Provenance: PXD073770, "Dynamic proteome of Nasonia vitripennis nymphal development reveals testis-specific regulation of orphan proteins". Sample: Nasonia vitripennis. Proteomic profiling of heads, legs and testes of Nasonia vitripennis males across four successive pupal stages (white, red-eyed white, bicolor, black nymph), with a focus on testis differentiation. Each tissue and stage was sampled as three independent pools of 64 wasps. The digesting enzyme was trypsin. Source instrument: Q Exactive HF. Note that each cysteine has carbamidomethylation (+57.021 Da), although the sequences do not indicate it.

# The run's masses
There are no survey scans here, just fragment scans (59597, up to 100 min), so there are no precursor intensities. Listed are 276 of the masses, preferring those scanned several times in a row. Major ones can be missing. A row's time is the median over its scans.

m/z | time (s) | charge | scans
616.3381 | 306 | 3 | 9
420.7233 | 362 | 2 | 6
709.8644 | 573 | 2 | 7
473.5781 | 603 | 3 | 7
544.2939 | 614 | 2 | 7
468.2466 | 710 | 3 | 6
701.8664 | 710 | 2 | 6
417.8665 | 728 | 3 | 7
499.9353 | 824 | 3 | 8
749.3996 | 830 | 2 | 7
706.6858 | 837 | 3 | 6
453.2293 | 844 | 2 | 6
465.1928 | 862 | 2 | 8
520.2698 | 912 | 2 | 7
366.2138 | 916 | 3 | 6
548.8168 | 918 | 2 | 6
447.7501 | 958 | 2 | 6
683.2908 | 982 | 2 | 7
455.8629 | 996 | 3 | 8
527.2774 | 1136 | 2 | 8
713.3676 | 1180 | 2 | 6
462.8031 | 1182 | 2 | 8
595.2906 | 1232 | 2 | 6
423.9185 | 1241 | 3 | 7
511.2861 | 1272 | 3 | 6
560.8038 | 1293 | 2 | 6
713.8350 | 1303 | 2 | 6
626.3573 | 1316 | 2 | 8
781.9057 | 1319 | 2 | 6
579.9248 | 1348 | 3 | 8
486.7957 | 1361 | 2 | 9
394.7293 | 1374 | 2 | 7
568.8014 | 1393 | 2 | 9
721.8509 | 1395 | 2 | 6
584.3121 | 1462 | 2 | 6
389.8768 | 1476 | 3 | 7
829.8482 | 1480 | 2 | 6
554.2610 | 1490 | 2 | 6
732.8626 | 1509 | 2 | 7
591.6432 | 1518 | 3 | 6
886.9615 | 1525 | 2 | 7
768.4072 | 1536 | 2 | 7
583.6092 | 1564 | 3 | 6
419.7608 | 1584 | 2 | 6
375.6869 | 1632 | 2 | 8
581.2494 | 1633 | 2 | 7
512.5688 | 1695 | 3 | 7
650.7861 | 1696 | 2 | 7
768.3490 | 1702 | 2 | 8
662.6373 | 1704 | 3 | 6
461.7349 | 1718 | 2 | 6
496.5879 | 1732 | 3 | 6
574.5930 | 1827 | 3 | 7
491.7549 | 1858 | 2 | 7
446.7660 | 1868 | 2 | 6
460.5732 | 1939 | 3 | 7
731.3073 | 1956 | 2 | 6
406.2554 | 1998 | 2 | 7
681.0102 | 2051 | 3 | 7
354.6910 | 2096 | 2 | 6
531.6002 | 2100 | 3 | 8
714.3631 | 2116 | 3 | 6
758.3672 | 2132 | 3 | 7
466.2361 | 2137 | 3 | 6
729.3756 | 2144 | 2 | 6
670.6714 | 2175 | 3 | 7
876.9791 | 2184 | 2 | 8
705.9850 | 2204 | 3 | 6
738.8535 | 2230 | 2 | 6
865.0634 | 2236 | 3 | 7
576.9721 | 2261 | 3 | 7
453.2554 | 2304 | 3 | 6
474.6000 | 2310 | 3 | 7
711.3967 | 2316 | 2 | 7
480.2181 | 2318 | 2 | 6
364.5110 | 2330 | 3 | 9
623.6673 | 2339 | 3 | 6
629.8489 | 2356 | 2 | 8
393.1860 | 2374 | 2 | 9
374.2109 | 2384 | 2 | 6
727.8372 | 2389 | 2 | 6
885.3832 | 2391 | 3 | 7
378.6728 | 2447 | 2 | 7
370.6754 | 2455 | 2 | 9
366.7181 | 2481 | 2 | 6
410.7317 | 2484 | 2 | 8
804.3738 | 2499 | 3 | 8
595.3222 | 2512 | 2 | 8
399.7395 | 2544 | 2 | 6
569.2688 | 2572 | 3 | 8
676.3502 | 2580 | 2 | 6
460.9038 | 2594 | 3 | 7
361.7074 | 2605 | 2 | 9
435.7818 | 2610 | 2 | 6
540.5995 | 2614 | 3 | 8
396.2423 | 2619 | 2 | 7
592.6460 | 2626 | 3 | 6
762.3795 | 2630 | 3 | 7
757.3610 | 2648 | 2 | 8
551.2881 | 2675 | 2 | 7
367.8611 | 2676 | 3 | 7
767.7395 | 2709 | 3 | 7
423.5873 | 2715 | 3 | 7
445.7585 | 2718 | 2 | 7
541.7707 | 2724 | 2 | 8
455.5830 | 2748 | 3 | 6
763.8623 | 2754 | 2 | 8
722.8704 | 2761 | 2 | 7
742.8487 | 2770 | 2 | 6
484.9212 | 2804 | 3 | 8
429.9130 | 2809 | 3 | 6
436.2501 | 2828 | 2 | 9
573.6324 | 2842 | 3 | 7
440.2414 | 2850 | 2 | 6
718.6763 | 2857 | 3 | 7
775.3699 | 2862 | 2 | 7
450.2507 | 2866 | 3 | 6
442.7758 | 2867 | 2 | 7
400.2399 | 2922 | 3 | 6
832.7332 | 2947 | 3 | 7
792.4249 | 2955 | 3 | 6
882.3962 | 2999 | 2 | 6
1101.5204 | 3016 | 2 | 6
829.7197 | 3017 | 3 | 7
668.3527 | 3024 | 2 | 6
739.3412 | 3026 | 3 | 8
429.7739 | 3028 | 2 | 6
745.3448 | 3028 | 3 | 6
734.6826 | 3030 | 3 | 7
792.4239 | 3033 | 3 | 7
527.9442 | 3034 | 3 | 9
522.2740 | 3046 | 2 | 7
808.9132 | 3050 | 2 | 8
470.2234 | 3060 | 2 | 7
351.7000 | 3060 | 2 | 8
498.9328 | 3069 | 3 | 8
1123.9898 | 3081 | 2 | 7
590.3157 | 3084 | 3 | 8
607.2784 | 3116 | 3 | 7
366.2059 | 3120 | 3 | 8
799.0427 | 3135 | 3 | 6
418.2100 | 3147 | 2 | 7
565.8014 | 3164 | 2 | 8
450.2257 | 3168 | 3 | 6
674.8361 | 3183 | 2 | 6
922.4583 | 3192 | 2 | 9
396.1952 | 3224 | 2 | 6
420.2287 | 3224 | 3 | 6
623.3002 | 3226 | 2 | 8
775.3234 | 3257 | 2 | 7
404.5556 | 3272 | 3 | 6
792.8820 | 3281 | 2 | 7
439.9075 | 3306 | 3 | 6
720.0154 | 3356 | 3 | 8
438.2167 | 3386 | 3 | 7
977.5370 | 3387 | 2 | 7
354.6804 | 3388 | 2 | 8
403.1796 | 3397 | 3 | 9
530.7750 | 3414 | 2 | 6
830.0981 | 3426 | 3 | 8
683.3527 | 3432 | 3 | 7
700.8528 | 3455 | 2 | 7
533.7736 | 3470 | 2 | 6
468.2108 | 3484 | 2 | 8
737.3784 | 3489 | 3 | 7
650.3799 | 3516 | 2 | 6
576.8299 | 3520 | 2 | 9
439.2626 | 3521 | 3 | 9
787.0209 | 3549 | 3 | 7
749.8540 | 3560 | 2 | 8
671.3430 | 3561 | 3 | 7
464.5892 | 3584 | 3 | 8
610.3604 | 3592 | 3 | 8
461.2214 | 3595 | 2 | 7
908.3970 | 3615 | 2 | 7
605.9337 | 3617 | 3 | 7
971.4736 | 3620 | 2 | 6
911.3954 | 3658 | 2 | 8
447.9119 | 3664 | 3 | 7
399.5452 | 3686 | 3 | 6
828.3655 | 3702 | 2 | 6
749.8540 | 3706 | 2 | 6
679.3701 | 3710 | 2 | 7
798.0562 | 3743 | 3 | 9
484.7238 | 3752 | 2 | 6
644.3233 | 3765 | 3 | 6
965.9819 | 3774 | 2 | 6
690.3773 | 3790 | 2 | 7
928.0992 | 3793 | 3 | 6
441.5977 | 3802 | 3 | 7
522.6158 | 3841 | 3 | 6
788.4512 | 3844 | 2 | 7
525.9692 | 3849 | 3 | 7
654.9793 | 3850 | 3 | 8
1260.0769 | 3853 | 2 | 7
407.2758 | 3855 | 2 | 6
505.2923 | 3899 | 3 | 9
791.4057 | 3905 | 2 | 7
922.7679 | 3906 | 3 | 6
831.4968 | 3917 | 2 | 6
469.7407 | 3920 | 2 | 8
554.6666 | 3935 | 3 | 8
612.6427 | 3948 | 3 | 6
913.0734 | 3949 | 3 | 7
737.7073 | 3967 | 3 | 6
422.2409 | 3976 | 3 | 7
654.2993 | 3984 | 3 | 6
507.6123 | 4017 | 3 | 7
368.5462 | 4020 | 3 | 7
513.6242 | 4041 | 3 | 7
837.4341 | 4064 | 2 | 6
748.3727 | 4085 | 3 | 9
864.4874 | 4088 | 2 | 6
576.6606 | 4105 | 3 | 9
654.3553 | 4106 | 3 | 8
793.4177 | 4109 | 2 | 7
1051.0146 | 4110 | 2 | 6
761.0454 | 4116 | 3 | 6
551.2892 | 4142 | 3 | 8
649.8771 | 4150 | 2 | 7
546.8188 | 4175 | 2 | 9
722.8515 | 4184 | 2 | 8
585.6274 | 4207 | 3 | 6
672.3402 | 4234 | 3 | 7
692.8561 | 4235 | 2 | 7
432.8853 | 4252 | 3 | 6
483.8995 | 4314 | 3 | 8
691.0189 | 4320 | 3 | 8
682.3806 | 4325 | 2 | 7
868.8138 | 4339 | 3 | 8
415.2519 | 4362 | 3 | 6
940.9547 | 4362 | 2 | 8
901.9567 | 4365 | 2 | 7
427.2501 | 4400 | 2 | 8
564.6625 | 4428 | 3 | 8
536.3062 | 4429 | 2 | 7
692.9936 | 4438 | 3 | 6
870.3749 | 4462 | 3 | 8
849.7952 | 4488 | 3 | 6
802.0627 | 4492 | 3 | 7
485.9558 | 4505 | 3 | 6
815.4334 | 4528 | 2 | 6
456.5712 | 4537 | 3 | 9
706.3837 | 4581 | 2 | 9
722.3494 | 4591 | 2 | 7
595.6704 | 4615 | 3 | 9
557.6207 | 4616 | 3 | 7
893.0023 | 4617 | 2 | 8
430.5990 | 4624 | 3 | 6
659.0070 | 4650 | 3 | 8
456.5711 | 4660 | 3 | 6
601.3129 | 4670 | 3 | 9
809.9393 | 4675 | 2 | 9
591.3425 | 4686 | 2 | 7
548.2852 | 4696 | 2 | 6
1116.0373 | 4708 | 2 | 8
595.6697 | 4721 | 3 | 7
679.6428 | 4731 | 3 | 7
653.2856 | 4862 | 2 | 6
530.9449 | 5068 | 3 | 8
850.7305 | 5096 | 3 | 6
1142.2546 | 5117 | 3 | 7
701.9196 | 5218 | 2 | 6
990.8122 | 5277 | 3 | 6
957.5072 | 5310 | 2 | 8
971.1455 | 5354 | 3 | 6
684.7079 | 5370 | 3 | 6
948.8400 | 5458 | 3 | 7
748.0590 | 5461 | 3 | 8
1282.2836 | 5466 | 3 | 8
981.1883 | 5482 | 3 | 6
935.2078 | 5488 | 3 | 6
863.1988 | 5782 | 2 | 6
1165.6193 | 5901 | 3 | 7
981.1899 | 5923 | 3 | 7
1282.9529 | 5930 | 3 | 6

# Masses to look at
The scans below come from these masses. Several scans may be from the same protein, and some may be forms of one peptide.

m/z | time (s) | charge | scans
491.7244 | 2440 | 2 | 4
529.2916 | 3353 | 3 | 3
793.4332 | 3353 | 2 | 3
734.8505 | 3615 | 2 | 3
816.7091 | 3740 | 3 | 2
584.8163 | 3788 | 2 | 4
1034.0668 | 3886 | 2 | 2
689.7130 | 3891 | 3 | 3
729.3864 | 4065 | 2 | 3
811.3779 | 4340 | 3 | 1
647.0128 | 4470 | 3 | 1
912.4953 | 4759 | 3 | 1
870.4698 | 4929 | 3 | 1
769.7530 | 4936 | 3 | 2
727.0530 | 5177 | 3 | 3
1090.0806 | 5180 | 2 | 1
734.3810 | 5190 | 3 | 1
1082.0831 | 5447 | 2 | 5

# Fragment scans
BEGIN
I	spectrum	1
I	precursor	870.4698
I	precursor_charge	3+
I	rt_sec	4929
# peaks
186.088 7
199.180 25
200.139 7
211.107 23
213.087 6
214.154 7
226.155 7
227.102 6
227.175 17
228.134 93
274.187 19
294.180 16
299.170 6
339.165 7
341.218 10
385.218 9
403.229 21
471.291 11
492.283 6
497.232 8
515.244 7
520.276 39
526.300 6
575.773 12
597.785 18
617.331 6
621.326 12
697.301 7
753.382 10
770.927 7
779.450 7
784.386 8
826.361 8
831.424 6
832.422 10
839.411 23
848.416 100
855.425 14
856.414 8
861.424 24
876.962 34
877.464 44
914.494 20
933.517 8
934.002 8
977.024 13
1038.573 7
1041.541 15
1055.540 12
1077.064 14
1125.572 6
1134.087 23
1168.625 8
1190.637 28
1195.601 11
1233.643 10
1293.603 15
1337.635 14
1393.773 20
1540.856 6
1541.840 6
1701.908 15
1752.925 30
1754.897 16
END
Annotated peaks: 186.088 (internal-NA); 200.139 (a2); 211.107 (b2-NH3); 213.087 (internal-PD); 226.155 (internal-PK); 227.102 (internal-PE); 228.134 (b2); 294.180 (y2); 299.170 (internal-INA); 341.218 (b3); 520.276 (y4); 526.300 (b5); 621.326 (y5); 770.927 (y13²⁺); 784.386 (y6); 855.425 (y7); 876.962 (y15²⁺); 877.464 (y15²⁺ 13C); 933.517 (y16²⁺); 977.024 (y17²⁺); 1041.541 (y18²⁺); 1055.540 (y9); 1077.064 (y19²⁺); 1125.572 (y20-NH3²⁺); 1134.087 (y20²⁺); 1168.625 (y10); 1190.637 (y21²⁺); 1393.773 (y12); 1540.856 (y13)
Peptide: VQINAESLPDFPKLSIAYTPEFK picked at isotope +2
ID confidence: 99%
Source protein: Uncharacterized protein (A0A7M7Q3P4)

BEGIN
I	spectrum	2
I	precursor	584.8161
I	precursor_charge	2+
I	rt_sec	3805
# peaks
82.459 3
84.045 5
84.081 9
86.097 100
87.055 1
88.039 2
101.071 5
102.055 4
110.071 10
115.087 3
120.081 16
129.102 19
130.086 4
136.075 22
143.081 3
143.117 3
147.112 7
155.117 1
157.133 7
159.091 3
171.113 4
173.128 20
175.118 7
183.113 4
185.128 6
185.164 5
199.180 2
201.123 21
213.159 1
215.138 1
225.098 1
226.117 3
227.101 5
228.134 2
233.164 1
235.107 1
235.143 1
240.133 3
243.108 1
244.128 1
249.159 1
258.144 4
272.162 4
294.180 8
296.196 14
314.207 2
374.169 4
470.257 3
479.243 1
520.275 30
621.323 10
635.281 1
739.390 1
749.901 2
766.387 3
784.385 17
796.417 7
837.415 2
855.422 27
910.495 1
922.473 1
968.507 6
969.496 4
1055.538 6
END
Annotated peaks: 84.045 (immonium E-H2O); 84.081 (immonium K-NH3); 86.097 (immonium L/I); 102.055 (immonium E); 120.081 (immonium F); 129.102 (y1-H2O); 130.086 (y1-NH3); 136.075 (immonium Y); 147.112 (y1); 157.133 (internal-IA-CO); 173.128 (a2); 183.113 (b2-H2O); 185.128 (internal-IA); 201.123 (b2); 227.101 (internal-PE); 235.107 (internal-AY); 272.162 (internal-SIA); 294.180 (y2); 296.196 (b3-H2O); 314.207 (b3); 374.169 (internal-PEF); 520.275 (y4); 621.323 (y5); 784.385 (y6); 837.415 (y7-H2O); 855.422 (y7); 968.507 (y8); 1055.538 (y9)
Peptide: LSIAYTPEFK
ID confidence: 99%
Source protein: Uncharacterized protein (A0A7M7Q3P4)

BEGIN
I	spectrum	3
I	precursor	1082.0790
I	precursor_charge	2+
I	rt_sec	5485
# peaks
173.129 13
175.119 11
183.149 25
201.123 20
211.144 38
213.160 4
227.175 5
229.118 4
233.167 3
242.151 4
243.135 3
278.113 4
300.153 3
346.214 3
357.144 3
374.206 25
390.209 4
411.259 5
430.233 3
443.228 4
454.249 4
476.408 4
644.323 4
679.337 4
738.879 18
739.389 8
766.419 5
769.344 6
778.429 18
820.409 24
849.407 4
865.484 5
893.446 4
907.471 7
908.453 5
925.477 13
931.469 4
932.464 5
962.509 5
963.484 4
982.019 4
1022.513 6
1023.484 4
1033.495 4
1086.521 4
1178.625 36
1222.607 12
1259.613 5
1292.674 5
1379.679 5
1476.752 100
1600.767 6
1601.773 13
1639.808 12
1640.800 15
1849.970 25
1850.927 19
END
Annotated peaks: 173.129 (a2); 175.119 (y1); 183.149 (internal-IP-CO); 201.123 (b2); 211.144 (internal-IP); 213.160 (internal-VI); 227.175 (internal-II); 374.206 (internal-PIY); 411.259 (b4); 738.879 (y13²⁺); 766.419 (y6); 820.409 (y14²⁺); 865.484 (y7); 925.477 (y16²⁺); 982.019 (y17²⁺); 1178.625 (y10); 1292.674 (y11); 1379.679 (y12); 1476.752 (y13); 1639.808 (y14); 1640.800 (y14 13C); 1849.970 (y16)
Peptide: SIIPIYPSNPESVIFSMLR
ID confidence: 99%
Source protein: Uncharacterized protein (A0A7M7Q3P4)

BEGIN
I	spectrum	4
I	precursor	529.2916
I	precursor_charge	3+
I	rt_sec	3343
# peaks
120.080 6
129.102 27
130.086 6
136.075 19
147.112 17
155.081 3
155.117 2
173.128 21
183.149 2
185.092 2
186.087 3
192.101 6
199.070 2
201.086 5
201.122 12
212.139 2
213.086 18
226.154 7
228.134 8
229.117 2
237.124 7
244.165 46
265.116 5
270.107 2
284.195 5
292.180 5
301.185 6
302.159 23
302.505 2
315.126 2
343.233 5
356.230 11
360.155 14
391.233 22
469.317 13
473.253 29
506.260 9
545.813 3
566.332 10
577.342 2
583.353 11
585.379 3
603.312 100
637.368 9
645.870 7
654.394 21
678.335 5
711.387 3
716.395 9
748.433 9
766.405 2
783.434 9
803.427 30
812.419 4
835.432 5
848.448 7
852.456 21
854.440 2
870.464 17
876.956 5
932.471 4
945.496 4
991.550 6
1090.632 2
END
Annotated peaks: 120.080 (immonium F); 129.102 (y1-H2O); 130.086 (y1-NH3); 147.112 (y1); 173.128 (internal-SL-CO); 185.092 (internal-PD-CO); 186.087 (internal-NA); 201.086 (internal-AE); 201.122 (internal-SL); 213.086 (internal-PD); 226.154 (b4-H2O²⁺); 228.134 (internal-VQ); 244.165 (y2); 292.180 (b5²⁺); 302.159 (y5²⁺); 356.230 (b3); 360.155 (internal-PDF); 391.233 (y3); 469.317 (b4); 506.260 (y4); 566.332 (b5-NH3); 583.353 (b5); 603.312 (y5); 637.368 (b6-NH3); 654.394 (b6); 716.395 (y6); 766.405 (b7-NH3); 783.434 (b7); 803.427 (y7); 852.456 (b8-H2O); 870.464 (b8); 932.471 (y8)
Peptide: KVQINAESLPDFPK
ID confidence: 99%
Source protein: Uncharacterized protein (A0A7M7Q3P4)

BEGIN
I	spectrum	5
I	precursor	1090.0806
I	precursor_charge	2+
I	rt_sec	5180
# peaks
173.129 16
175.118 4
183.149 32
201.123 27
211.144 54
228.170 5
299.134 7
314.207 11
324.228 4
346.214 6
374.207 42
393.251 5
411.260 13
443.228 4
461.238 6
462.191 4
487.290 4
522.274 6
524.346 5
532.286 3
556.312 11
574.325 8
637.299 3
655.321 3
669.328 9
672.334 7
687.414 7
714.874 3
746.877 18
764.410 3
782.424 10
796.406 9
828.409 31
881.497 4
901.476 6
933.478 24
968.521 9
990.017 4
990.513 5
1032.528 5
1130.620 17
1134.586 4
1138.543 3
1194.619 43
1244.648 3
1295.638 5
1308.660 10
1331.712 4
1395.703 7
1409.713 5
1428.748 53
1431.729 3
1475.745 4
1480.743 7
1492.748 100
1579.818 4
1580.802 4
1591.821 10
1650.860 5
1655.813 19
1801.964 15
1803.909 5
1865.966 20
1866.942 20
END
Relative to scan 3, this peptide measures about 16.00 Da heavier. Recurring here: scan 3's b2, b4 and y1. Moved by the same mass: scan 3's y6 to 782.424, y7 to 881.497, y10 to 1194.619, y11 to 1308.660, y12 to 1395.703.
Annotated peaks: 173.129 (a2); 175.118 (y1); 183.149 (internal-IP-CO); 201.123 (b2); 211.144 (internal-IP); 299.134 (internal-PSN); 314.207 (b3); 324.228 (internal-IIP); 374.207 (internal-PIY); 393.251 (b4-H2O); 411.260 (b4); 461.238 (internal-IYPS); 487.290 (internal-IPIY); 522.274 (y4); 524.346 (b5); 672.334 (internal-PIYPSN); 687.414 (b6); 714.874 (y13-CH4SO²⁺); 746.877 (y13²⁺); 764.410 (y6-H2O); 782.424 (y6); 796.406 (y14-CH4SO²⁺); 828.409 (y14²⁺); 881.497 (y7); 901.476 (y16-CH4SO²⁺); 933.478 (y16²⁺); 968.521 (y8); 990.017 (y17²⁺); 990.513 (y17²⁺ 13C); 1130.620 (y10-CH4SO); 1194.619 (y10); 1308.660 (y11); 1395.703 (y12); 1428.748 (y13-CH4SO); 1492.748 (y13); 1591.821 (y14-CH4SO); 1655.813 (y14); 1865.966 (y16)
Peptide: SIIPIYPSNPESVIFSM[+15.9949]LR
ID confidence: 99%
Source protein: Uncharacterized protein (A0A7M7Q3P4)

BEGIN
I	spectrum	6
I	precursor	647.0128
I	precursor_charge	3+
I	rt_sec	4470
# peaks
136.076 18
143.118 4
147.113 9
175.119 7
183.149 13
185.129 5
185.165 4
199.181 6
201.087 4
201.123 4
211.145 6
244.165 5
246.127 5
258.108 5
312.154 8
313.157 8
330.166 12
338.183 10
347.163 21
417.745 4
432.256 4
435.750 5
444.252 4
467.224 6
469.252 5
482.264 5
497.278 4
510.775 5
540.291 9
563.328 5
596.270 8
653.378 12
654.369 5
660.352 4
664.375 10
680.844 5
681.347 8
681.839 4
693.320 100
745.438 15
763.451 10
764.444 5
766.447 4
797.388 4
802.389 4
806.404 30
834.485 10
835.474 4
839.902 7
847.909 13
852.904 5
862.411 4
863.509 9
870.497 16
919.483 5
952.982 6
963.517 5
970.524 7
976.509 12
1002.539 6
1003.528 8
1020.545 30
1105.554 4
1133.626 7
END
Annotated peaks: 136.076 (immonium Y); 175.119 (y1); 183.149 (internal-LP-CO); 201.087 (internal-AE); 201.123 (internal-TV); 211.145 (internal-LP); 258.108 (internal-AEG); 338.183 (y2); 347.163 (y5²⁺); 417.745 (b8²⁺); 467.224 (y3); 482.264 (b9²⁺); 510.775 (b10²⁺); 563.328 (b5); 596.270 (y4); 664.375 (b6); 693.320 (y5); 745.438 (b7-H2O); 763.451 (b7); 806.404 (y6); 834.485 (b8); 919.483 (y7); 963.517 (b9); 976.509 (y8); 1002.539 (b10-H2O); 1003.528 (b10-NH3); 1020.545 (b10); 1105.554 (y9); 1133.626 (b11)
Peptide: QAHILTVAEGILPEEYR
ID confidence: 99%
Source protein: Uncharacterized protein (A0A7M7Q3P4)

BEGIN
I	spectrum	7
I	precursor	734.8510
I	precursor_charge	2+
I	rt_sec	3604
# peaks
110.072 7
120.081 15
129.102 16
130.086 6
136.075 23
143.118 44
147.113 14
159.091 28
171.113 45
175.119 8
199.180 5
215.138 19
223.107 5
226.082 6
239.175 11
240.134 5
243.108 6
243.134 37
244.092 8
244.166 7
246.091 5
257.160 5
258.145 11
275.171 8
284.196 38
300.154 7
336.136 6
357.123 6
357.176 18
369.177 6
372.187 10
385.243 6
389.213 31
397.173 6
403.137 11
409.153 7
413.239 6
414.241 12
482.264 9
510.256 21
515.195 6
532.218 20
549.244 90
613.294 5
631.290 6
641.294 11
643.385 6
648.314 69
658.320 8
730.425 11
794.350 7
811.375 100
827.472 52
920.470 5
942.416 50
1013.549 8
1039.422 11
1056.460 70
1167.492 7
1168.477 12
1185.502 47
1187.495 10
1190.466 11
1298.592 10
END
Annotated peaks: 129.102 (y1-H2O); 130.086 (y1-NH3); 136.075 (immonium Y); 143.118 (a2); 147.113 (y1); 171.113 (b2); 215.138 (internal-LE-CO); 226.082 (internal-EN-H2O); 243.108 (internal-NQ); 243.134 (internal-LE); 244.092 (internal-EN); 246.091 (internal-NM); 257.160 (y2-H2O); 258.145 (y2-NH3); 275.171 (y2); 284.196 (b3); 357.176 (internal-LEN); 372.187 (y3-NH3); 385.243 (a4); 389.213 (y3); 403.137 (internal-CNQ); 409.153 (internal-NMY); 413.239 (b4); 510.256 (b5-NH3); 532.218 (y4-NH3); 549.244 (y4); 631.290 (y5-NH3); 641.294 (b6-NH3); 648.314 (y5); 658.320 (b6); 794.350 (y6-NH3); 811.375 (y6); 942.416 (y7); 1056.460 (y8); 1167.492 (y9-H2O); 1168.477 (y9-NH3); 1185.502 (y9); 1298.592 (y10)
Peptide: GLLENMYVCNQK
ID confidence: 99%
Source protein: Uncharacterized protein (A0A7M7Q3P4)

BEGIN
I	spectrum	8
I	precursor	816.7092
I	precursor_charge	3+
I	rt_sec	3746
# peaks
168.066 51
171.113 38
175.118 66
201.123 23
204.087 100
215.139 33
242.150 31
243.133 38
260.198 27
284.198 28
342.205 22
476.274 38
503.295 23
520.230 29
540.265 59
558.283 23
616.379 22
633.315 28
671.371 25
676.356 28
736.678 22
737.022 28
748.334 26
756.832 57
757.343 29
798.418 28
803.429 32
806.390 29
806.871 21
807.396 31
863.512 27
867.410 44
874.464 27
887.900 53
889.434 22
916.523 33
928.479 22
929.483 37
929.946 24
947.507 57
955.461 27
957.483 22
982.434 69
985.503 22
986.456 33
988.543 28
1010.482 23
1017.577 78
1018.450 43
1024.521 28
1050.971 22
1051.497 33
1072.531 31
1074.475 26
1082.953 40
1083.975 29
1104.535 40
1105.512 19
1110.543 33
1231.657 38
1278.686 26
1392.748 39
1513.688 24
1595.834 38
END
Annotated peaks: 171.113 (b2); 175.118 (y1); 284.198 (b3); 520.230 (y4); 633.315 (y5); 748.334 (y12-NH3²⁺); 756.832 (y12²⁺); 867.410 (y7); 887.900 (y14²⁺); 982.434 (y8); 1018.450 (y16²⁺); 1082.953 (y17²⁺); 1110.543 (y9)
Peptide: GLLENM[+15.9949]YVCNQKDSFLNCAR
ID confidence: 99%
Source protein: Uncharacterized protein (A0A7M7Q3P4)

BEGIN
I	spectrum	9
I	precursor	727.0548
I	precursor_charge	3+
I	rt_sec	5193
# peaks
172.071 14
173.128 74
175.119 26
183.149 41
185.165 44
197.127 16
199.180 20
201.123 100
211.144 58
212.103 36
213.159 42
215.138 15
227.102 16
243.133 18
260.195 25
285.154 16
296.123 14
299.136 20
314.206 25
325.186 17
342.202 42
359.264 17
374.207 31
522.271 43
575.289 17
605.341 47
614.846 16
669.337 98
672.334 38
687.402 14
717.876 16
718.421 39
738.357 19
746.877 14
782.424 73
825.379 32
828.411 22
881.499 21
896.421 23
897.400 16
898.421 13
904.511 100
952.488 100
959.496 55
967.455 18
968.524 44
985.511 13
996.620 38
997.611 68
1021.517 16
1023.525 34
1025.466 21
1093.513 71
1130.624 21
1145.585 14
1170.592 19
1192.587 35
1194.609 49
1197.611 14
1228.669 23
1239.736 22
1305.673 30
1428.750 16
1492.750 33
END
The same neutral mass as scan 5, at another charge and at about the same time. Shared peaks include scan 5's y4, y6, y7, y8, y10, y13, y13²⁺ and y14²⁺.
Annotated peaks: 173.128 (a2); 175.119 (y1); 201.123 (b2); 299.136 (internal-PSN); 314.206 (b3); 374.207 (internal-PIY); 522.271 (y4); 605.341 (y5-CH4SO); 669.337 (y5); 672.334 (internal-PIYPSN); 687.402 (b6); 718.421 (y6-CH4SO); 738.357 (y13-NH3²⁺); 746.877 (y13²⁺); 782.424 (y6); 828.411 (y14²⁺); 881.499 (y7); 968.524 (y8); 1130.624 (y10-CH4SO); 1194.609 (y10); 1428.750 (y13-CH4SO); 1492.750 (y13)
Peptide: SIIPIYPSNPESVIFSM[+15.9949]LR
ID confidence: 99%
Source protein: Uncharacterized protein (A0A7M7Q3P4)
Probable co-eluting peptide: GNLFAPVFDAFTR [z=2] - 172.071 (b2); 285.154 (b3); 952.488 (y8); 1023.525 (y9); 1170.592 (y10)

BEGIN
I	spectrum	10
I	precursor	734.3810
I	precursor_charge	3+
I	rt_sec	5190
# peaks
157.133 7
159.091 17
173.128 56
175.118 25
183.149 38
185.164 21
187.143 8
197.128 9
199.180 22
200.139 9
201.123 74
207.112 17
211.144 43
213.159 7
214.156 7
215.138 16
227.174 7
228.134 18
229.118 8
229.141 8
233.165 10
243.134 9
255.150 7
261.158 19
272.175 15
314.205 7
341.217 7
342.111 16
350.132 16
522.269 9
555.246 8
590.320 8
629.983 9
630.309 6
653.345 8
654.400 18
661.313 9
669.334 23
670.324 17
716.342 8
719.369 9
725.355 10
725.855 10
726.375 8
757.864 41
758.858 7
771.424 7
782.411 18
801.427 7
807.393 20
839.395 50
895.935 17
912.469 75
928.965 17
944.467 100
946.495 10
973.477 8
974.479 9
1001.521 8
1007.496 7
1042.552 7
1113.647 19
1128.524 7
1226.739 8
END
Relative to scan 5, this peptide measures about 21.97 Da heavier. The peaks in common include scan 5's b2, b3, y1, y4 and y6. Shifted by that mass, divided by the ion's charge: scan 5's y13²⁺ to 757.864, y14²⁺ to 839.395, y16²⁺ to 944.467.
Annotated peaks: 173.128 (a2); 175.118 (y1); 201.123 (b2); 314.205 (b3); 522.269 (y4); 669.334 (y5); 757.864 (y13²⁺); 782.411 (y6); 807.393 (y14-CH4SO²⁺); 839.395 (y14²⁺); 895.935 (y15²⁺); 912.469 (y16-CH4SO²⁺); 944.467 (y16²⁺)
Peptide: SIIPIYPSNPESVIFSM[+15.9949]LR and a sodium ion in place of a proton (+21.982 Da), position not fixed by the fragments
ID confidence: 90%
Source protein: Uncharacterized protein (A0A7M7Q3P4)

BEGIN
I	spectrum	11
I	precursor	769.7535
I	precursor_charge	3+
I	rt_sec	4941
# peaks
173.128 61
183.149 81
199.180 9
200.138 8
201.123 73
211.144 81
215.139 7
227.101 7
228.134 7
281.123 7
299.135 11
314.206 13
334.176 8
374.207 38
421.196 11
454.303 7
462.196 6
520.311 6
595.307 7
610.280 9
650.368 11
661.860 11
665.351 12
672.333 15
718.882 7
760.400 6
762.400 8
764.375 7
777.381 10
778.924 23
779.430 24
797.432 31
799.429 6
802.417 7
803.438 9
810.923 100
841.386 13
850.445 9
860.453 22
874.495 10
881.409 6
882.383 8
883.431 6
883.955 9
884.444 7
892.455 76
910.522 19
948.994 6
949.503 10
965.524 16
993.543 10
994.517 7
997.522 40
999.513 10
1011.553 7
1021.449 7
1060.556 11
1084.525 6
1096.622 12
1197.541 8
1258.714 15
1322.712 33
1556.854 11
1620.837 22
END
Against scan 5, the neutral mass is about 128.09 Da heavier. Recurring here: scan 5's b2 and b3. Shifted by that mass: that scan's y4 to 650.368 (y5 here), y6 to 910.522 (y7 here), y8 to 1096.622 (y9 here), y10 to 1322.712 (y11 here), y13 to 1620.837 (y14 here).
Annotated peaks: 173.128 (a2); 183.149 (internal-IP-CO); 200.138 (y3-NH3²⁺); 201.123 (b2); 211.144 (internal-IP); 227.101 (internal-PE); 281.123 (internal-PSN-H2O); 299.135 (internal-PSN); 314.206 (b3); 374.207 (internal-PIY); 462.196 (internal-YPSN); 650.368 (y5); 661.860 (y11²⁺); 665.351 (y17³⁺); 672.333 (internal-PIYPSN); 718.882 (y12²⁺); 762.400 (y13²⁺); 778.924 (y14-CH4SO²⁺); 779.430 (y6-H2O); 797.432 (y6); 802.417 (y14-NH3²⁺); 810.923 (y14²⁺); 860.453 (y15-CH4SO²⁺); 892.455 (y15²⁺); 910.522 (y7); 948.994 (y16²⁺); 949.503 (y16²⁺ 13C); 965.524 (y17-CH4SO²⁺); 997.522 (y17²⁺); 1096.622 (y9); 1258.714 (y11-CH4SO); 1322.712 (y11); 1620.837 (y14)
Peptide: SIIPIYPSNPESVIFSM[+15.9949]LRK
ID confidence: 99%
Source protein: Uncharacterized protein (A0A7M7Q3P4)

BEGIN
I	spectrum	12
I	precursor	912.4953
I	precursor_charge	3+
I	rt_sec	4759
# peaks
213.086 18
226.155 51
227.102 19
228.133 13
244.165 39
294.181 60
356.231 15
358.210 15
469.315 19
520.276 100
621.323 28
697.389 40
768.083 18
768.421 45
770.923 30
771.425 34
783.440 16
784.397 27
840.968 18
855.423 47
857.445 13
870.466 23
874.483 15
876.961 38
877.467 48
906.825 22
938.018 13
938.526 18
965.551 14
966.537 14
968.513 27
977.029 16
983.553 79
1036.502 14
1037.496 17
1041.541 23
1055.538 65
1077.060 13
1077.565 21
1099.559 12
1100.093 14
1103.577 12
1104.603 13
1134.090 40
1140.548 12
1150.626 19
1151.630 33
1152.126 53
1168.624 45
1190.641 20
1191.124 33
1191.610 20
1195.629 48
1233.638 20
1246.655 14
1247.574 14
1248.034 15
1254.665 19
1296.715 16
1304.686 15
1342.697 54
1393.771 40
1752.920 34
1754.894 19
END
Relative to scan 4, this peptide measures about 1149.61 Da heavier. Shared peaks include that scan's b3, b4, b7 and b8. Moved by the same mass, divided by the ion's charge: scan 4's y1 to 1296.715 (y11 here), y2 to 1393.771 (y12 here), y5 to 1752.920 (y15 here), y5²⁺ to 876.961 (y15²⁺ here).
Annotated peaks: 213.086 (internal-PD); 226.155 (b4-H2O²⁺); 227.102 (internal-PE); 228.133 (internal-VQ); 294.181 (y2); 356.231 (b3); 469.315 (b4); 520.276 (y4); 621.323 (y5); 697.389 (y12²⁺); 770.923 (y13²⁺); 771.425 (y13²⁺ 13C); 783.440 (b7); 840.968 (b15²⁺); 855.423 (y7); 870.466 (b8); 876.961 (y15²⁺); 877.467 (y15²⁺ 13C); 906.825 (parent-NH3³⁺); 968.513 (y8); 977.029 (y17²⁺); 983.553 (b9); 1041.541 (y18²⁺); 1055.538 (y9); 1077.060 (y19²⁺); 1077.565 (y19²⁺ 13C); 1100.093 (b20-NH3²⁺); 1134.090 (y20²⁺); 1168.624 (y10); 1195.629 (b11); 1254.665 (y22²⁺); 1296.715 (y11); 1342.697 (b12); 1393.771 (y12); 1752.920 (y15)
Peptide: KVQINAESLPDFPKLSIAYTPEFK
ID confidence: 99%
Source protein: Uncharacterized protein (A0A7M7Q3P4)

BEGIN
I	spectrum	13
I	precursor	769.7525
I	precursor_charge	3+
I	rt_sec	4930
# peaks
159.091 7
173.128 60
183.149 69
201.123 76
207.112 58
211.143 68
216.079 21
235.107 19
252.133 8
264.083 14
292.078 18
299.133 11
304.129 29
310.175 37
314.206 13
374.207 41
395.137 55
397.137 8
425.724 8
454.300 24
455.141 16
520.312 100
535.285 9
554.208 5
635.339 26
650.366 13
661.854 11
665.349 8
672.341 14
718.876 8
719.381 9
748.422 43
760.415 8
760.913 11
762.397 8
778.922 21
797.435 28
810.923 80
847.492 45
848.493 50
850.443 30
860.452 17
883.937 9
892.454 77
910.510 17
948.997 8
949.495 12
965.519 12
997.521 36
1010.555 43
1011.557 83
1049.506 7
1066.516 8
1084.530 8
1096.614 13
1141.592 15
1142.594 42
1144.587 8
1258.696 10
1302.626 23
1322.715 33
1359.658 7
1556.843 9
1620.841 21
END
The same precursor as scan 11 and at about the same time. Recurring here: that scan's y12²⁺, y13²⁺, y14, y14²⁺, y15²⁺, y16²⁺, y17²⁺ and y17³⁺.
Annotated peaks: 173.128 (a2); 201.123 (b2); 299.133 (internal-PSN); 314.206 (b3); 374.207 (internal-PIY); 650.366 (y5); 661.854 (y11²⁺); 665.349 (y17³⁺); 718.876 (y12²⁺); 719.381 (y12²⁺ 13C); 762.397 (y13²⁺); 778.922 (y14-CH4SO²⁺); 797.435 (y6); 810.923 (y14²⁺); 860.452 (y15-CH4SO²⁺); 883.937 (y15-NH3²⁺); 892.454 (y15²⁺); 910.510 (y7); 948.997 (y16²⁺); 949.495 (y16²⁺ 13C); 965.519 (y17-CH4SO²⁺); 997.521 (y17²⁺); 1096.614 (y9); 1322.715 (y11); 1556.843 (y14-CH4SO); 1620.841 (y14)
Peptide: SIIPIYPSNPESVIFSM[+15.9949]LRK
ID confidence: 99%
Source protein: Uncharacterized protein (A0A7M7Q3P4)
Probable co-eluting peptide: SFCMYVLDPIYK [z=2] - 235.107 (b2); 310.175 (y2); 395.137 (b3); 520.312 (y4); 635.339 (y5); 748.422 (y6); 847.492 (y7); 1010.555 (y8); 1141.592 (y9)

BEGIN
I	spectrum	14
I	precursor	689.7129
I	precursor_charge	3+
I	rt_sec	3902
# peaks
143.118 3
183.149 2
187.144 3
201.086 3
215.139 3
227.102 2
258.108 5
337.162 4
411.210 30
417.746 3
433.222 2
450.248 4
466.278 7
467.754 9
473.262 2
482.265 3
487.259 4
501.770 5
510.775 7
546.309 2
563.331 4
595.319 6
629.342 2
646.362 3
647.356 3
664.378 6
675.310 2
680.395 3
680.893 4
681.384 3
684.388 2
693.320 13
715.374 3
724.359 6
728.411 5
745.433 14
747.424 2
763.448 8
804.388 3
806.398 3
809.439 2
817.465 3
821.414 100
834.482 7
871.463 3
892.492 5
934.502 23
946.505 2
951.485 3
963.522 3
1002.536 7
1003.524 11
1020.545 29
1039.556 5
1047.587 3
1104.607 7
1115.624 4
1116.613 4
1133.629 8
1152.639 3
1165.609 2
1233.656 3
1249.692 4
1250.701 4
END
Relative to scan 6, the neutral mass is about 128.10 Da heavier. Recurring here: that scan's b7, b8, b8²⁺, b9, b9²⁺, b10, b10²⁺ and b11. Shifted by that mass, divided by the ion's charge: that scan's y2 to 466.278 (y3 here), y3 to 595.319 (y4 here), y4 to 724.359 (y5 here), y5 to 821.414 (y6 here), y5²⁺ to 411.210 (y6²⁺ here).
Annotated peaks: 187.144 (internal-LT-CO); 201.086 (internal-AE); 215.139 (internal-LT); 227.102 (internal-PE); 258.108 (internal-AEG); 337.162 (b3); 411.210 (y6²⁺); 417.746 (b8²⁺); 433.222 (b4-NH3); 450.248 (b4); 466.278 (y3); 467.754 (y7²⁺); 473.262 (b9-H2O²⁺); 482.265 (b9²⁺); 501.770 (b10-H2O²⁺); 510.775 (b10²⁺); 546.309 (b5-NH3); 563.331 (b5); 595.319 (y4); 646.362 (b6-H2O); 647.356 (b6-NH3); 664.378 (b6); 675.310 (internal-PEEYR); 724.359 (y5); 745.433 (b7-H2O); 763.448 (b7); 804.388 (y6-NH3); 809.439 (y14²⁺); 817.465 (b8-NH3); 821.414 (y6); 834.482 (b8); 934.502 (y7); 946.505 (b9-NH3); 963.522 (b9); 1002.536 (b10-H2O); 1003.524 (b10-NH3); 1020.545 (b10); 1047.587 (y8); 1104.607 (y9); 1115.624 (b11-H2O); 1116.613 (b11-NH3); 1133.629 (b11); 1233.656 (y10)
Peptide: QAHILTVAEGILPEEYRK
ID confidence: 99%
Source protein: Uncharacterized protein (A0A7M7Q3P4)

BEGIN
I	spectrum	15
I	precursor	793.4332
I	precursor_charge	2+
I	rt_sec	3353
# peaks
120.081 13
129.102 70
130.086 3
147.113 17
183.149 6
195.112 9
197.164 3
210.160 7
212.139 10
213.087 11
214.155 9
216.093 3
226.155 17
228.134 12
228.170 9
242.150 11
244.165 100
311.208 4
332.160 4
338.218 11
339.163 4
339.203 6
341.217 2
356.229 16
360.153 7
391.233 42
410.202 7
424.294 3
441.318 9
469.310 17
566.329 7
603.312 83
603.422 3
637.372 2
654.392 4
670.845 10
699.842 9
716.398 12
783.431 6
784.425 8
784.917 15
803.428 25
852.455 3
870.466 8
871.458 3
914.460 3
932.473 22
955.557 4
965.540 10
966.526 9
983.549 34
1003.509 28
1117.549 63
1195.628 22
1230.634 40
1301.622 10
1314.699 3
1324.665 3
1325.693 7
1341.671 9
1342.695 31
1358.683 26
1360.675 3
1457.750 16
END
Same neutral mass as scan 4, in a different charge state and at about the same time. Shared peaks include scan 4's b8, y1, y2, y3, y5, y6, y7 and y8.
Annotated peaks: 120.081 (immonium F); 129.102 (y1-H2O); 130.086 (y1-NH3); 147.113 (y1); 210.160 (b2-H2O); 213.087 (internal-PD); 214.155 (internal-QI-CO); 226.155 (y2-H2O); 228.134 (internal-VQ); 228.170 (b2); 242.150 (internal-QI); 244.165 (y2); 338.218 (b3-H2O); 339.203 (b3-NH3); 341.217 (internal-VQI); 356.229 (b3); 360.153 (internal-PDF); 391.233 (y3); 441.318 (a4); 469.310 (b4); 566.329 (b5-NH3); 603.312 (y5); 654.392 (b6); 670.845 (y12-H2O²⁺); 716.398 (y6); 783.431 (b7); 784.425 (parent-H2O²⁺); 784.917 (parent-NH3²⁺); 803.428 (y7); 852.455 (b8-H2O); 870.466 (b8); 914.460 (y8-H2O); 932.473 (y8); 955.557 (a9); 965.540 (b9-H2O); 966.526 (b9-NH3); 983.549 (b9); 1003.509 (y9); 1117.549 (y10); 1195.628 (b11); 1230.634 (y11); 1314.699 (a12); 1341.671 (y12-NH3); 1342.695 (b12); 1358.683 (y12); 1457.750 (y13)
Peptide: KVQINAESLPDFPK
ID confidence: 99%
Source protein: Uncharacterized protein (A0A7M7Q3P4)

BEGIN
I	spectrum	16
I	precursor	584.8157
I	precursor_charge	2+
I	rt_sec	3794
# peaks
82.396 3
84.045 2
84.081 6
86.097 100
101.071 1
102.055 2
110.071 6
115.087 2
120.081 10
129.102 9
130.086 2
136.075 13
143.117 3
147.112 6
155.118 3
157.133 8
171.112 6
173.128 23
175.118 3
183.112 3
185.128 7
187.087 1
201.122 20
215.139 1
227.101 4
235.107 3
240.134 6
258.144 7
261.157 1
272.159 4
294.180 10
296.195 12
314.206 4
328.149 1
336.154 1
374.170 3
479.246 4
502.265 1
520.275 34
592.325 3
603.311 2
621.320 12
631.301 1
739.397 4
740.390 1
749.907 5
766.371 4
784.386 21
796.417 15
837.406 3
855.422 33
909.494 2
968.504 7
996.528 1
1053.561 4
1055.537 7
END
The same precursor as scan 2 and at about the same time. Shared peaks include that scan's y1, y2, y4, y5, y6, y7, y8 and y9.
Annotated peaks: 84.045 (immonium E-H2O); 84.081 (immonium K-NH3); 86.097 (immonium L/I); 102.055 (immonium E); 120.081 (immonium F); 129.102 (y1-H2O); 130.086 (y1-NH3); 136.075 (immonium Y); 147.112 (y1); 157.133 (internal-IA-CO); 173.128 (a2); 183.112 (b2-H2O); 185.128 (internal-IA); 201.122 (b2); 227.101 (internal-PE); 235.107 (internal-AY); 272.159 (internal-SIA); 294.180 (y2); 296.195 (b3-H2O); 314.206 (b3); 328.149 (internal-TPE); 336.154 (internal-AYT); 374.170 (internal-PEF); 502.265 (y4-H2O); 520.275 (y4); 603.311 (y5-H2O); 621.320 (y5); 766.371 (y6-H2O); 784.386 (y6); 837.406 (y7-H2O); 855.422 (y7); 968.504 (y8); 1055.537 (y9)
Peptide: LSIAYTPEFK
ID confidence: 99%
Source protein: Uncharacterized protein (A0A7M7Q3P4)

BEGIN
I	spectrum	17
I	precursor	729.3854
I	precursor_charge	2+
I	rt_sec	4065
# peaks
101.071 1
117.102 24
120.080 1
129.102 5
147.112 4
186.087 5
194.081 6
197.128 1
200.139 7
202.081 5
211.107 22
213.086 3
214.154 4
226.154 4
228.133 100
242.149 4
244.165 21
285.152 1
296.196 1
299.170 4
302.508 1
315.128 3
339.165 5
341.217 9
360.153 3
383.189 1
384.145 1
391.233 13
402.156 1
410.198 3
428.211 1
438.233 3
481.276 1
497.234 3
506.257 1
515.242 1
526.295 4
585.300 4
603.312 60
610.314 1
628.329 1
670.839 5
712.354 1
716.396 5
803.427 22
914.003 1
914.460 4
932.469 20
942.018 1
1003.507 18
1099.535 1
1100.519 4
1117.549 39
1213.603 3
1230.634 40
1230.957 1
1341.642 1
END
Compared with scan 15, the neutral mass is about 128.10 Da lighter. Shared peaks include that scan's y3, y5, y6, y7, y8, y9, y10 and y11. Shifted by that mass: scan 15's b3 to 228.133 (b2 here), b4 to 341.217 (b3 here), b6 to 526.295 (b5 here).
Annotated peaks: 101.071 (immonium Q); 120.080 (immonium F); 129.102 (y1-H2O); 147.112 (y1); 186.087 (internal-NA); 200.139 (a2); 211.107 (b2-NH3); 213.086 (internal-PD); 214.154 (internal-QI-CO); 226.154 (y2-H2O); 228.133 (b2); 242.149 (internal-QI); 244.165 (y2); 299.170 (internal-INA); 315.128 (internal-NAE); 341.217 (b3); 360.153 (internal-PDF); 391.233 (y3); 428.211 (internal-INAE); 438.233 (b4-NH3); 506.257 (y4); 526.295 (b5); 585.300 (y5-H2O); 603.312 (y5); 670.839 (y12-H2O²⁺); 716.396 (y6); 803.427 (y7); 914.460 (y8-H2O); 932.469 (y8); 1003.507 (y9); 1099.535 (y10-H2O); 1100.519 (y10-NH3); 1117.549 (y10); 1213.603 (y11-NH3); 1230.634 (y11)
Peptide: VQINAESLPDFPK
ID confidence: 99%
Source protein: Uncharacterized protein (A0A7M7Q3P4)

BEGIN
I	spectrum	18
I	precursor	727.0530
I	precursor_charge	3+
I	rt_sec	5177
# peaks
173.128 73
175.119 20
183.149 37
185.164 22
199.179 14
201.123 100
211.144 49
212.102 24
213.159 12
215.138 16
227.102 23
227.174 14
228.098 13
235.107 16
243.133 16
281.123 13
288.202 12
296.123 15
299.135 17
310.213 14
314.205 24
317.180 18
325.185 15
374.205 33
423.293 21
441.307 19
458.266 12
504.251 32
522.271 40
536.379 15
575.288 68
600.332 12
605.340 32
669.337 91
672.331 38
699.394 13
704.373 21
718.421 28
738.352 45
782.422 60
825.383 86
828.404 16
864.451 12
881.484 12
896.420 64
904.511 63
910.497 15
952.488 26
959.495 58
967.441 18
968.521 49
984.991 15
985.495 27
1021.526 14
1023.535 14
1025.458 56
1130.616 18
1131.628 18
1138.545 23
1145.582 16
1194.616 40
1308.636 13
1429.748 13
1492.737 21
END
Annotated peaks: no assignments
Peptide: no confident match

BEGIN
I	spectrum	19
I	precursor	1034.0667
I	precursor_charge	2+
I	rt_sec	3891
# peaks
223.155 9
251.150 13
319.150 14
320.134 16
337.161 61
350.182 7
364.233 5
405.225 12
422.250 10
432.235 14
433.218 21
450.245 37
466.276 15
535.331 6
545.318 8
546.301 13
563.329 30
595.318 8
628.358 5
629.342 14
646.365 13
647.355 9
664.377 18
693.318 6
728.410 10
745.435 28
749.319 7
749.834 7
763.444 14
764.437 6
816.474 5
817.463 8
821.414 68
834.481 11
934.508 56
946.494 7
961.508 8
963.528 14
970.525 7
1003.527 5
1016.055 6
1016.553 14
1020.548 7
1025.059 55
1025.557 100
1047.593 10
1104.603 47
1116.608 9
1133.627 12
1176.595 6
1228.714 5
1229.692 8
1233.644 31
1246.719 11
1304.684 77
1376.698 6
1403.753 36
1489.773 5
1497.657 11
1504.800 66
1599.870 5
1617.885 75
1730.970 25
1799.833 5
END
The same neutral mass as scan 14, at another charge and at about the same time. Shared peaks include scan 14's b9, b10, b11, y3, y4, y6, y9 and y10.
Annotated peaks: 223.155 (internal-HI-CO); 251.150 (internal-HI); 319.150 (b3-H2O); 320.134 (b3-NH3); 337.161 (b3); 364.233 (internal-HIL); 422.250 (a4); 432.235 (b4-H2O); 433.218 (b4-NH3); 450.245 (b4); 466.276 (y3); 535.331 (a5); 545.318 (b5-H2O); 546.301 (b5-NH3); 563.329 (b5); 595.318 (y4); 646.365 (b6-H2O); 647.355 (b6-NH3); 664.377 (b6); 745.435 (b7-H2O); 763.444 (b7); 816.474 (b8-H2O); 817.463 (b8-NH3); 821.414 (y6); 834.481 (b8); 946.494 (b9-NH3); 963.528 (b9); 1003.527 (b10-NH3); 1020.548 (b10); 1025.059 (parent-H2O²⁺); 1025.557 (parent-NH3²⁺); 1104.603 (y9); 1116.608 (b11-NH3); 1133.627 (b11); 1228.714 (b12-H2O); 1229.692 (b12-NH3); 1233.644 (y10); 1246.719 (b12); 1304.684 (y11); 1403.753 (y12); 1504.800 (y13); 1599.870 (y14-H2O); 1617.885 (y14); 1730.970 (y15)
Peptide: QAHILTVAEGILPEEYRK
ID confidence: 99%
Source protein: Uncharacterized protein (A0A7M7Q3P4)

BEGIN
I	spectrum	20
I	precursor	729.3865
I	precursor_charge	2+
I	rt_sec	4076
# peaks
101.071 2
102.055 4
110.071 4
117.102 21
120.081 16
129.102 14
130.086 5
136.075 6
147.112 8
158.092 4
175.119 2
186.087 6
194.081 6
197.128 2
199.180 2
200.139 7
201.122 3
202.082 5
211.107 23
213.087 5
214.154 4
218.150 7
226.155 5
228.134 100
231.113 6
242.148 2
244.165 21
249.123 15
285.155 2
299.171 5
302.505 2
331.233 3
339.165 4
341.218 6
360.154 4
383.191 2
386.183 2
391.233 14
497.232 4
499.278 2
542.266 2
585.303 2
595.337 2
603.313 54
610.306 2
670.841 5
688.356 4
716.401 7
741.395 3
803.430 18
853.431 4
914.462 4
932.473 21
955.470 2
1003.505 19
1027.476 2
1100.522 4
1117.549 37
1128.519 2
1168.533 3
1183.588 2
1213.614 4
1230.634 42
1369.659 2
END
Same precursor as scan 17 and at about the same time. Recurring here: that scan's y3, y5, y6, y7, y8, y9, y10 and y11.
Annotated peaks: 101.071 (immonium Q); 102.055 (immonium E); 120.081 (immonium F); 129.102 (y1-H2O); 130.086 (y1-NH3); 147.112 (y1); 158.092 (internal-NA-CO); 186.087 (internal-NA); 200.139 (a2); 201.122 (internal-SL); 211.107 (b2-NH3); 213.087 (internal-PD); 214.154 (internal-QI-CO); 226.155 (y2-H2O); 228.134 (b2); 242.148 (internal-QI); 244.165 (y2); 299.171 (internal-INA); 341.218 (b3); 360.154 (internal-PDF); 391.233 (y3); 585.303 (y5-H2O); 603.313 (y5); 670.841 (y12-H2O²⁺); 716.401 (y6); 803.430 (y7); 914.462 (y8-H2O); 932.473 (y8); 1003.505 (y9); 1100.522 (y10-NH3); 1117.549 (y10); 1213.614 (y11-NH3); 1230.634 (y11)
Peptide: VQINAESLPDFPK
ID confidence: 99%
Source protein: Uncharacterized protein (A0A7M7Q3P4)

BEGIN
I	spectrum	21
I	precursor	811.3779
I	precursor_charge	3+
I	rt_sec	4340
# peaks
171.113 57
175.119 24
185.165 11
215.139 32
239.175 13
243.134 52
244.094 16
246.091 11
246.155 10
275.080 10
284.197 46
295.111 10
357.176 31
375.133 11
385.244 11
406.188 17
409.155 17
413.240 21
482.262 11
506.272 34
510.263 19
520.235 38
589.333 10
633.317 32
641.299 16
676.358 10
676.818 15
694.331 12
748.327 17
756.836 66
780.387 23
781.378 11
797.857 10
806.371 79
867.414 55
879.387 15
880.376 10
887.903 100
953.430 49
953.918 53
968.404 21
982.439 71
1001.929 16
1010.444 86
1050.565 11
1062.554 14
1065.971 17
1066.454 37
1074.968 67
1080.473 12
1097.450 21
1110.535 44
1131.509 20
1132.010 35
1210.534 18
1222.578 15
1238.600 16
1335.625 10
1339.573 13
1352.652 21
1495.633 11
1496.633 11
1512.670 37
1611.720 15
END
Relative to scan 8, the neutral mass is about 15.99 Da lighter. Recurring here: that scan's y1, y4, y5, y7, y8, y9, y12²⁺ and y14²⁺. Moved by the same mass, divided by the ion's charge: that scan's y16²⁺ to 1010.444, y17²⁺ to 1074.968.
Annotated peaks: 171.113 (b2); 175.119 (y1); 215.139 (internal-LE-CO); 243.134 (internal-LE); 244.094 (internal-EN); 246.091 (internal-NM); 246.155 (y2); 275.080 (internal-CN); 284.197 (b3); 295.111 (internal-MY); 357.176 (internal-LEN); 375.133 (internal-ENM); 385.244 (a4); 406.188 (y3); 409.155 (internal-NMY); 413.240 (b4); 520.235 (y4); 633.317 (y5); 641.299 (b6-NH3); 676.818 (y11²⁺); 748.327 (y12-NH3²⁺); 756.836 (y12²⁺); 780.387 (y6); 797.857 (y13-NH3²⁺); 806.371 (y13²⁺); 867.414 (y7); 879.387 (y14-NH3²⁺); 887.903 (y14²⁺); 953.430 (y15²⁺); 982.439 (y8); 1001.929 (y16-NH3²⁺); 1010.444 (y16²⁺); 1065.971 (y17-H2O²⁺); 1066.454 (y17-NH3²⁺); 1074.968 (y17²⁺); 1110.535 (y9); 1131.509 (y18²⁺); 1132.010 (y18²⁺ 13C); 1238.600 (y10); 1495.633 (y12-NH3); 1496.633 (y12-NH3 13C); 1512.670 (y12); 1611.720 (y13)
Peptide: GLLENMYVCNQKDSFLNCAR
ID confidence: 99%
Source protein: Uncharacterized protein (A0A7M7Q3P4)

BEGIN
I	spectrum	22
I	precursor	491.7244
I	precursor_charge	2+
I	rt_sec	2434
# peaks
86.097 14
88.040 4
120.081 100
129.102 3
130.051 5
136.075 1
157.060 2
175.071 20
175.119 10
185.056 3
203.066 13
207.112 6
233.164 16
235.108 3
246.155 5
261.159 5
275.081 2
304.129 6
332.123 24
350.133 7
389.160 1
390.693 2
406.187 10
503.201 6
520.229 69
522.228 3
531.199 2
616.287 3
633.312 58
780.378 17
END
Against scan 21, this peptide measures about 1449.68 Da lighter. Recurring here: scan 21's y1, y2, y3, y4, y5 and y6.
Annotated peaks: 86.097 (immonium L/I); 88.040 (a1); 120.081 (immonium F); 175.071 (a2); 175.119 (y1); 185.056 (b2-H2O); 203.066 (b2); 207.112 (internal-SF-CO); 233.164 (internal-FL-CO); 235.108 (internal-SF); 246.155 (y2); 261.159 (internal-FL); 275.081 (internal-NC); 332.123 (b3-H2O); 350.133 (b3); 389.160 (y3-NH3); 390.693 (y6²⁺); 406.187 (y3); 503.201 (y4-NH3); 520.229 (y4); 616.287 (y5-NH3); 633.312 (y5); 780.378 (y6)
Peptide: DSFLNCAR
ID confidence: 99%
Source protein: Uncharacterized protein (A0A7M7Q3P4)

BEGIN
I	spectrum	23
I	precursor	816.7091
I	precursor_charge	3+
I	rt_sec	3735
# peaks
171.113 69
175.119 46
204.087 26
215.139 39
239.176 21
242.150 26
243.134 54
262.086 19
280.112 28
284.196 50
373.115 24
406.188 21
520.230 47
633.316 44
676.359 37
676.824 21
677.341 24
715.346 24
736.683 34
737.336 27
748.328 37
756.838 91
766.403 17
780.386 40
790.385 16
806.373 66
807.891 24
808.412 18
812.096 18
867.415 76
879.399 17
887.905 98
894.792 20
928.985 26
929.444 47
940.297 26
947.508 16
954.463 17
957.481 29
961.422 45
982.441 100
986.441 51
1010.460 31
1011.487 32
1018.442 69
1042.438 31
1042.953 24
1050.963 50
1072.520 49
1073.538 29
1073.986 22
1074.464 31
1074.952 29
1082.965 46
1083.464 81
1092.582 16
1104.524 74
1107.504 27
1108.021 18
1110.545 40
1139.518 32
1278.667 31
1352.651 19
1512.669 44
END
The same precursor as scan 8 and at about the same time. Recurring here: scan 8's y5, y7, y8, y9, y12²⁺, y14²⁺, y16²⁺ and y17²⁺.
Annotated peaks: 171.113 (b2); 175.119 (y1); 215.139 (internal-LE-CO); 243.134 (internal-LE); 262.086 (internal-NM[+15.9949]); 284.196 (b3); 406.188 (y3); 520.230 (y4); 633.316 (y5); 676.824 (y11²⁺); 748.328 (y12-NH3²⁺); 756.838 (y12²⁺); 780.386 (y6); 806.373 (y13²⁺); 867.415 (y7); 879.399 (y14-NH3²⁺); 887.905 (y14²⁺); 961.422 (y15²⁺); 982.441 (y8); 986.441 (y16-CH4SO²⁺); 1018.442 (y16²⁺); 1050.963 (y17-CH4SO²⁺); 1082.965 (y17²⁺); 1083.464 (y17²⁺ 13C); 1107.504 (y18-CH4SO²⁺); 1110.545 (y9); 1139.518 (y18²⁺); 1352.651 (y11); 1512.669 (y12)
Peptide: GLLENM[+15.9949]YVCNQKDSFLNCAR
ID confidence: 99%
Source protein: Uncharacterized protein (A0A7M7Q3P4)

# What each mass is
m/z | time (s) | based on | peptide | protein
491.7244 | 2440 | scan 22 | DSFLNCAR | Uncharacterized protein (A0A7M7Q3P4)
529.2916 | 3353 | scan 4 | KVQINAESLPDFPK | Uncharacterized protein (A0A7M7Q3P4)
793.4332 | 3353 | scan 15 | KVQINAESLPDFPK | Uncharacterized protein (A0A7M7Q3P4)
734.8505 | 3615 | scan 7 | GLLENMYVCNQK | Uncharacterized protein (A0A7M7Q3P4)
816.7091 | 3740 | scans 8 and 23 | GLLENM[+15.9949]YVCNQKDSFLNCAR | Uncharacterized protein (A0A7M7Q3P4)
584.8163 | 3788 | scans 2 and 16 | LSIAYTPEFK | Uncharacterized protein (A0A7M7Q3P4)
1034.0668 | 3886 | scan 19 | QAHILTVAEGILPEEYRK | Uncharacterized protein (A0A7M7Q3P4)
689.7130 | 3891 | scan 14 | QAHILTVAEGILPEEYRK | Uncharacterized protein (A0A7M7Q3P4)
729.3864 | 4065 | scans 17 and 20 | VQINAESLPDFPK | Uncharacterized protein (A0A7M7Q3P4)
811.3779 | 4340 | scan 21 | GLLENMYVCNQKDSFLNCAR | Uncharacterized protein (A0A7M7Q3P4)
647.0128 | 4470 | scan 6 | QAHILTVAEGILPEEYR | Uncharacterized protein (A0A7M7Q3P4)
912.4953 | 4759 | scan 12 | KVQINAESLPDFPKLSIAYTPEFK | Uncharacterized protein (A0A7M7Q3P4)
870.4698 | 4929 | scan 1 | VQINAESLPDFPKLSIAYTPEFK picked at isotope +2 | Uncharacterized protein (A0A7M7Q3P4)
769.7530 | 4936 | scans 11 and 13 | SIIPIYPSNPESVIFSM[+15.9949]LRK | Uncharacterized protein (A0A7M7Q3P4)
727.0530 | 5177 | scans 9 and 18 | SIIPIYPSNPESVIFSM[+15.9949]LR | Uncharacterized protein (A0A7M7Q3P4)
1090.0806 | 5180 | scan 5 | SIIPIYPSNPESVIFSM[+15.9949]LR | Uncharacterized protein (A0A7M7Q3P4)
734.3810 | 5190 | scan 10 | SIIPIYPSNPESVIFSM[+15.9949]LR plus a sodium ion in place of a proton (+21.982 Da), site not determined | Uncharacterized protein (A0A7M7Q3P4)
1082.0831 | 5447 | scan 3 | SIIPIYPSNPESVIFSMLR | Uncharacterized protein (A0A7M7Q3P4)

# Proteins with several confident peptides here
- Scans 1, 2, 3, 4, 5, 6, 7, 8, 9, 10, 11, 12, 13, 14, 15, 16, 17, 19, 20, 21, 22 and 23: 12 peptides of Uncharacterized protein (A0A7M7Q3P4). These scans cover residues 1107-1149 and 1156-1193 of its 2013 residues.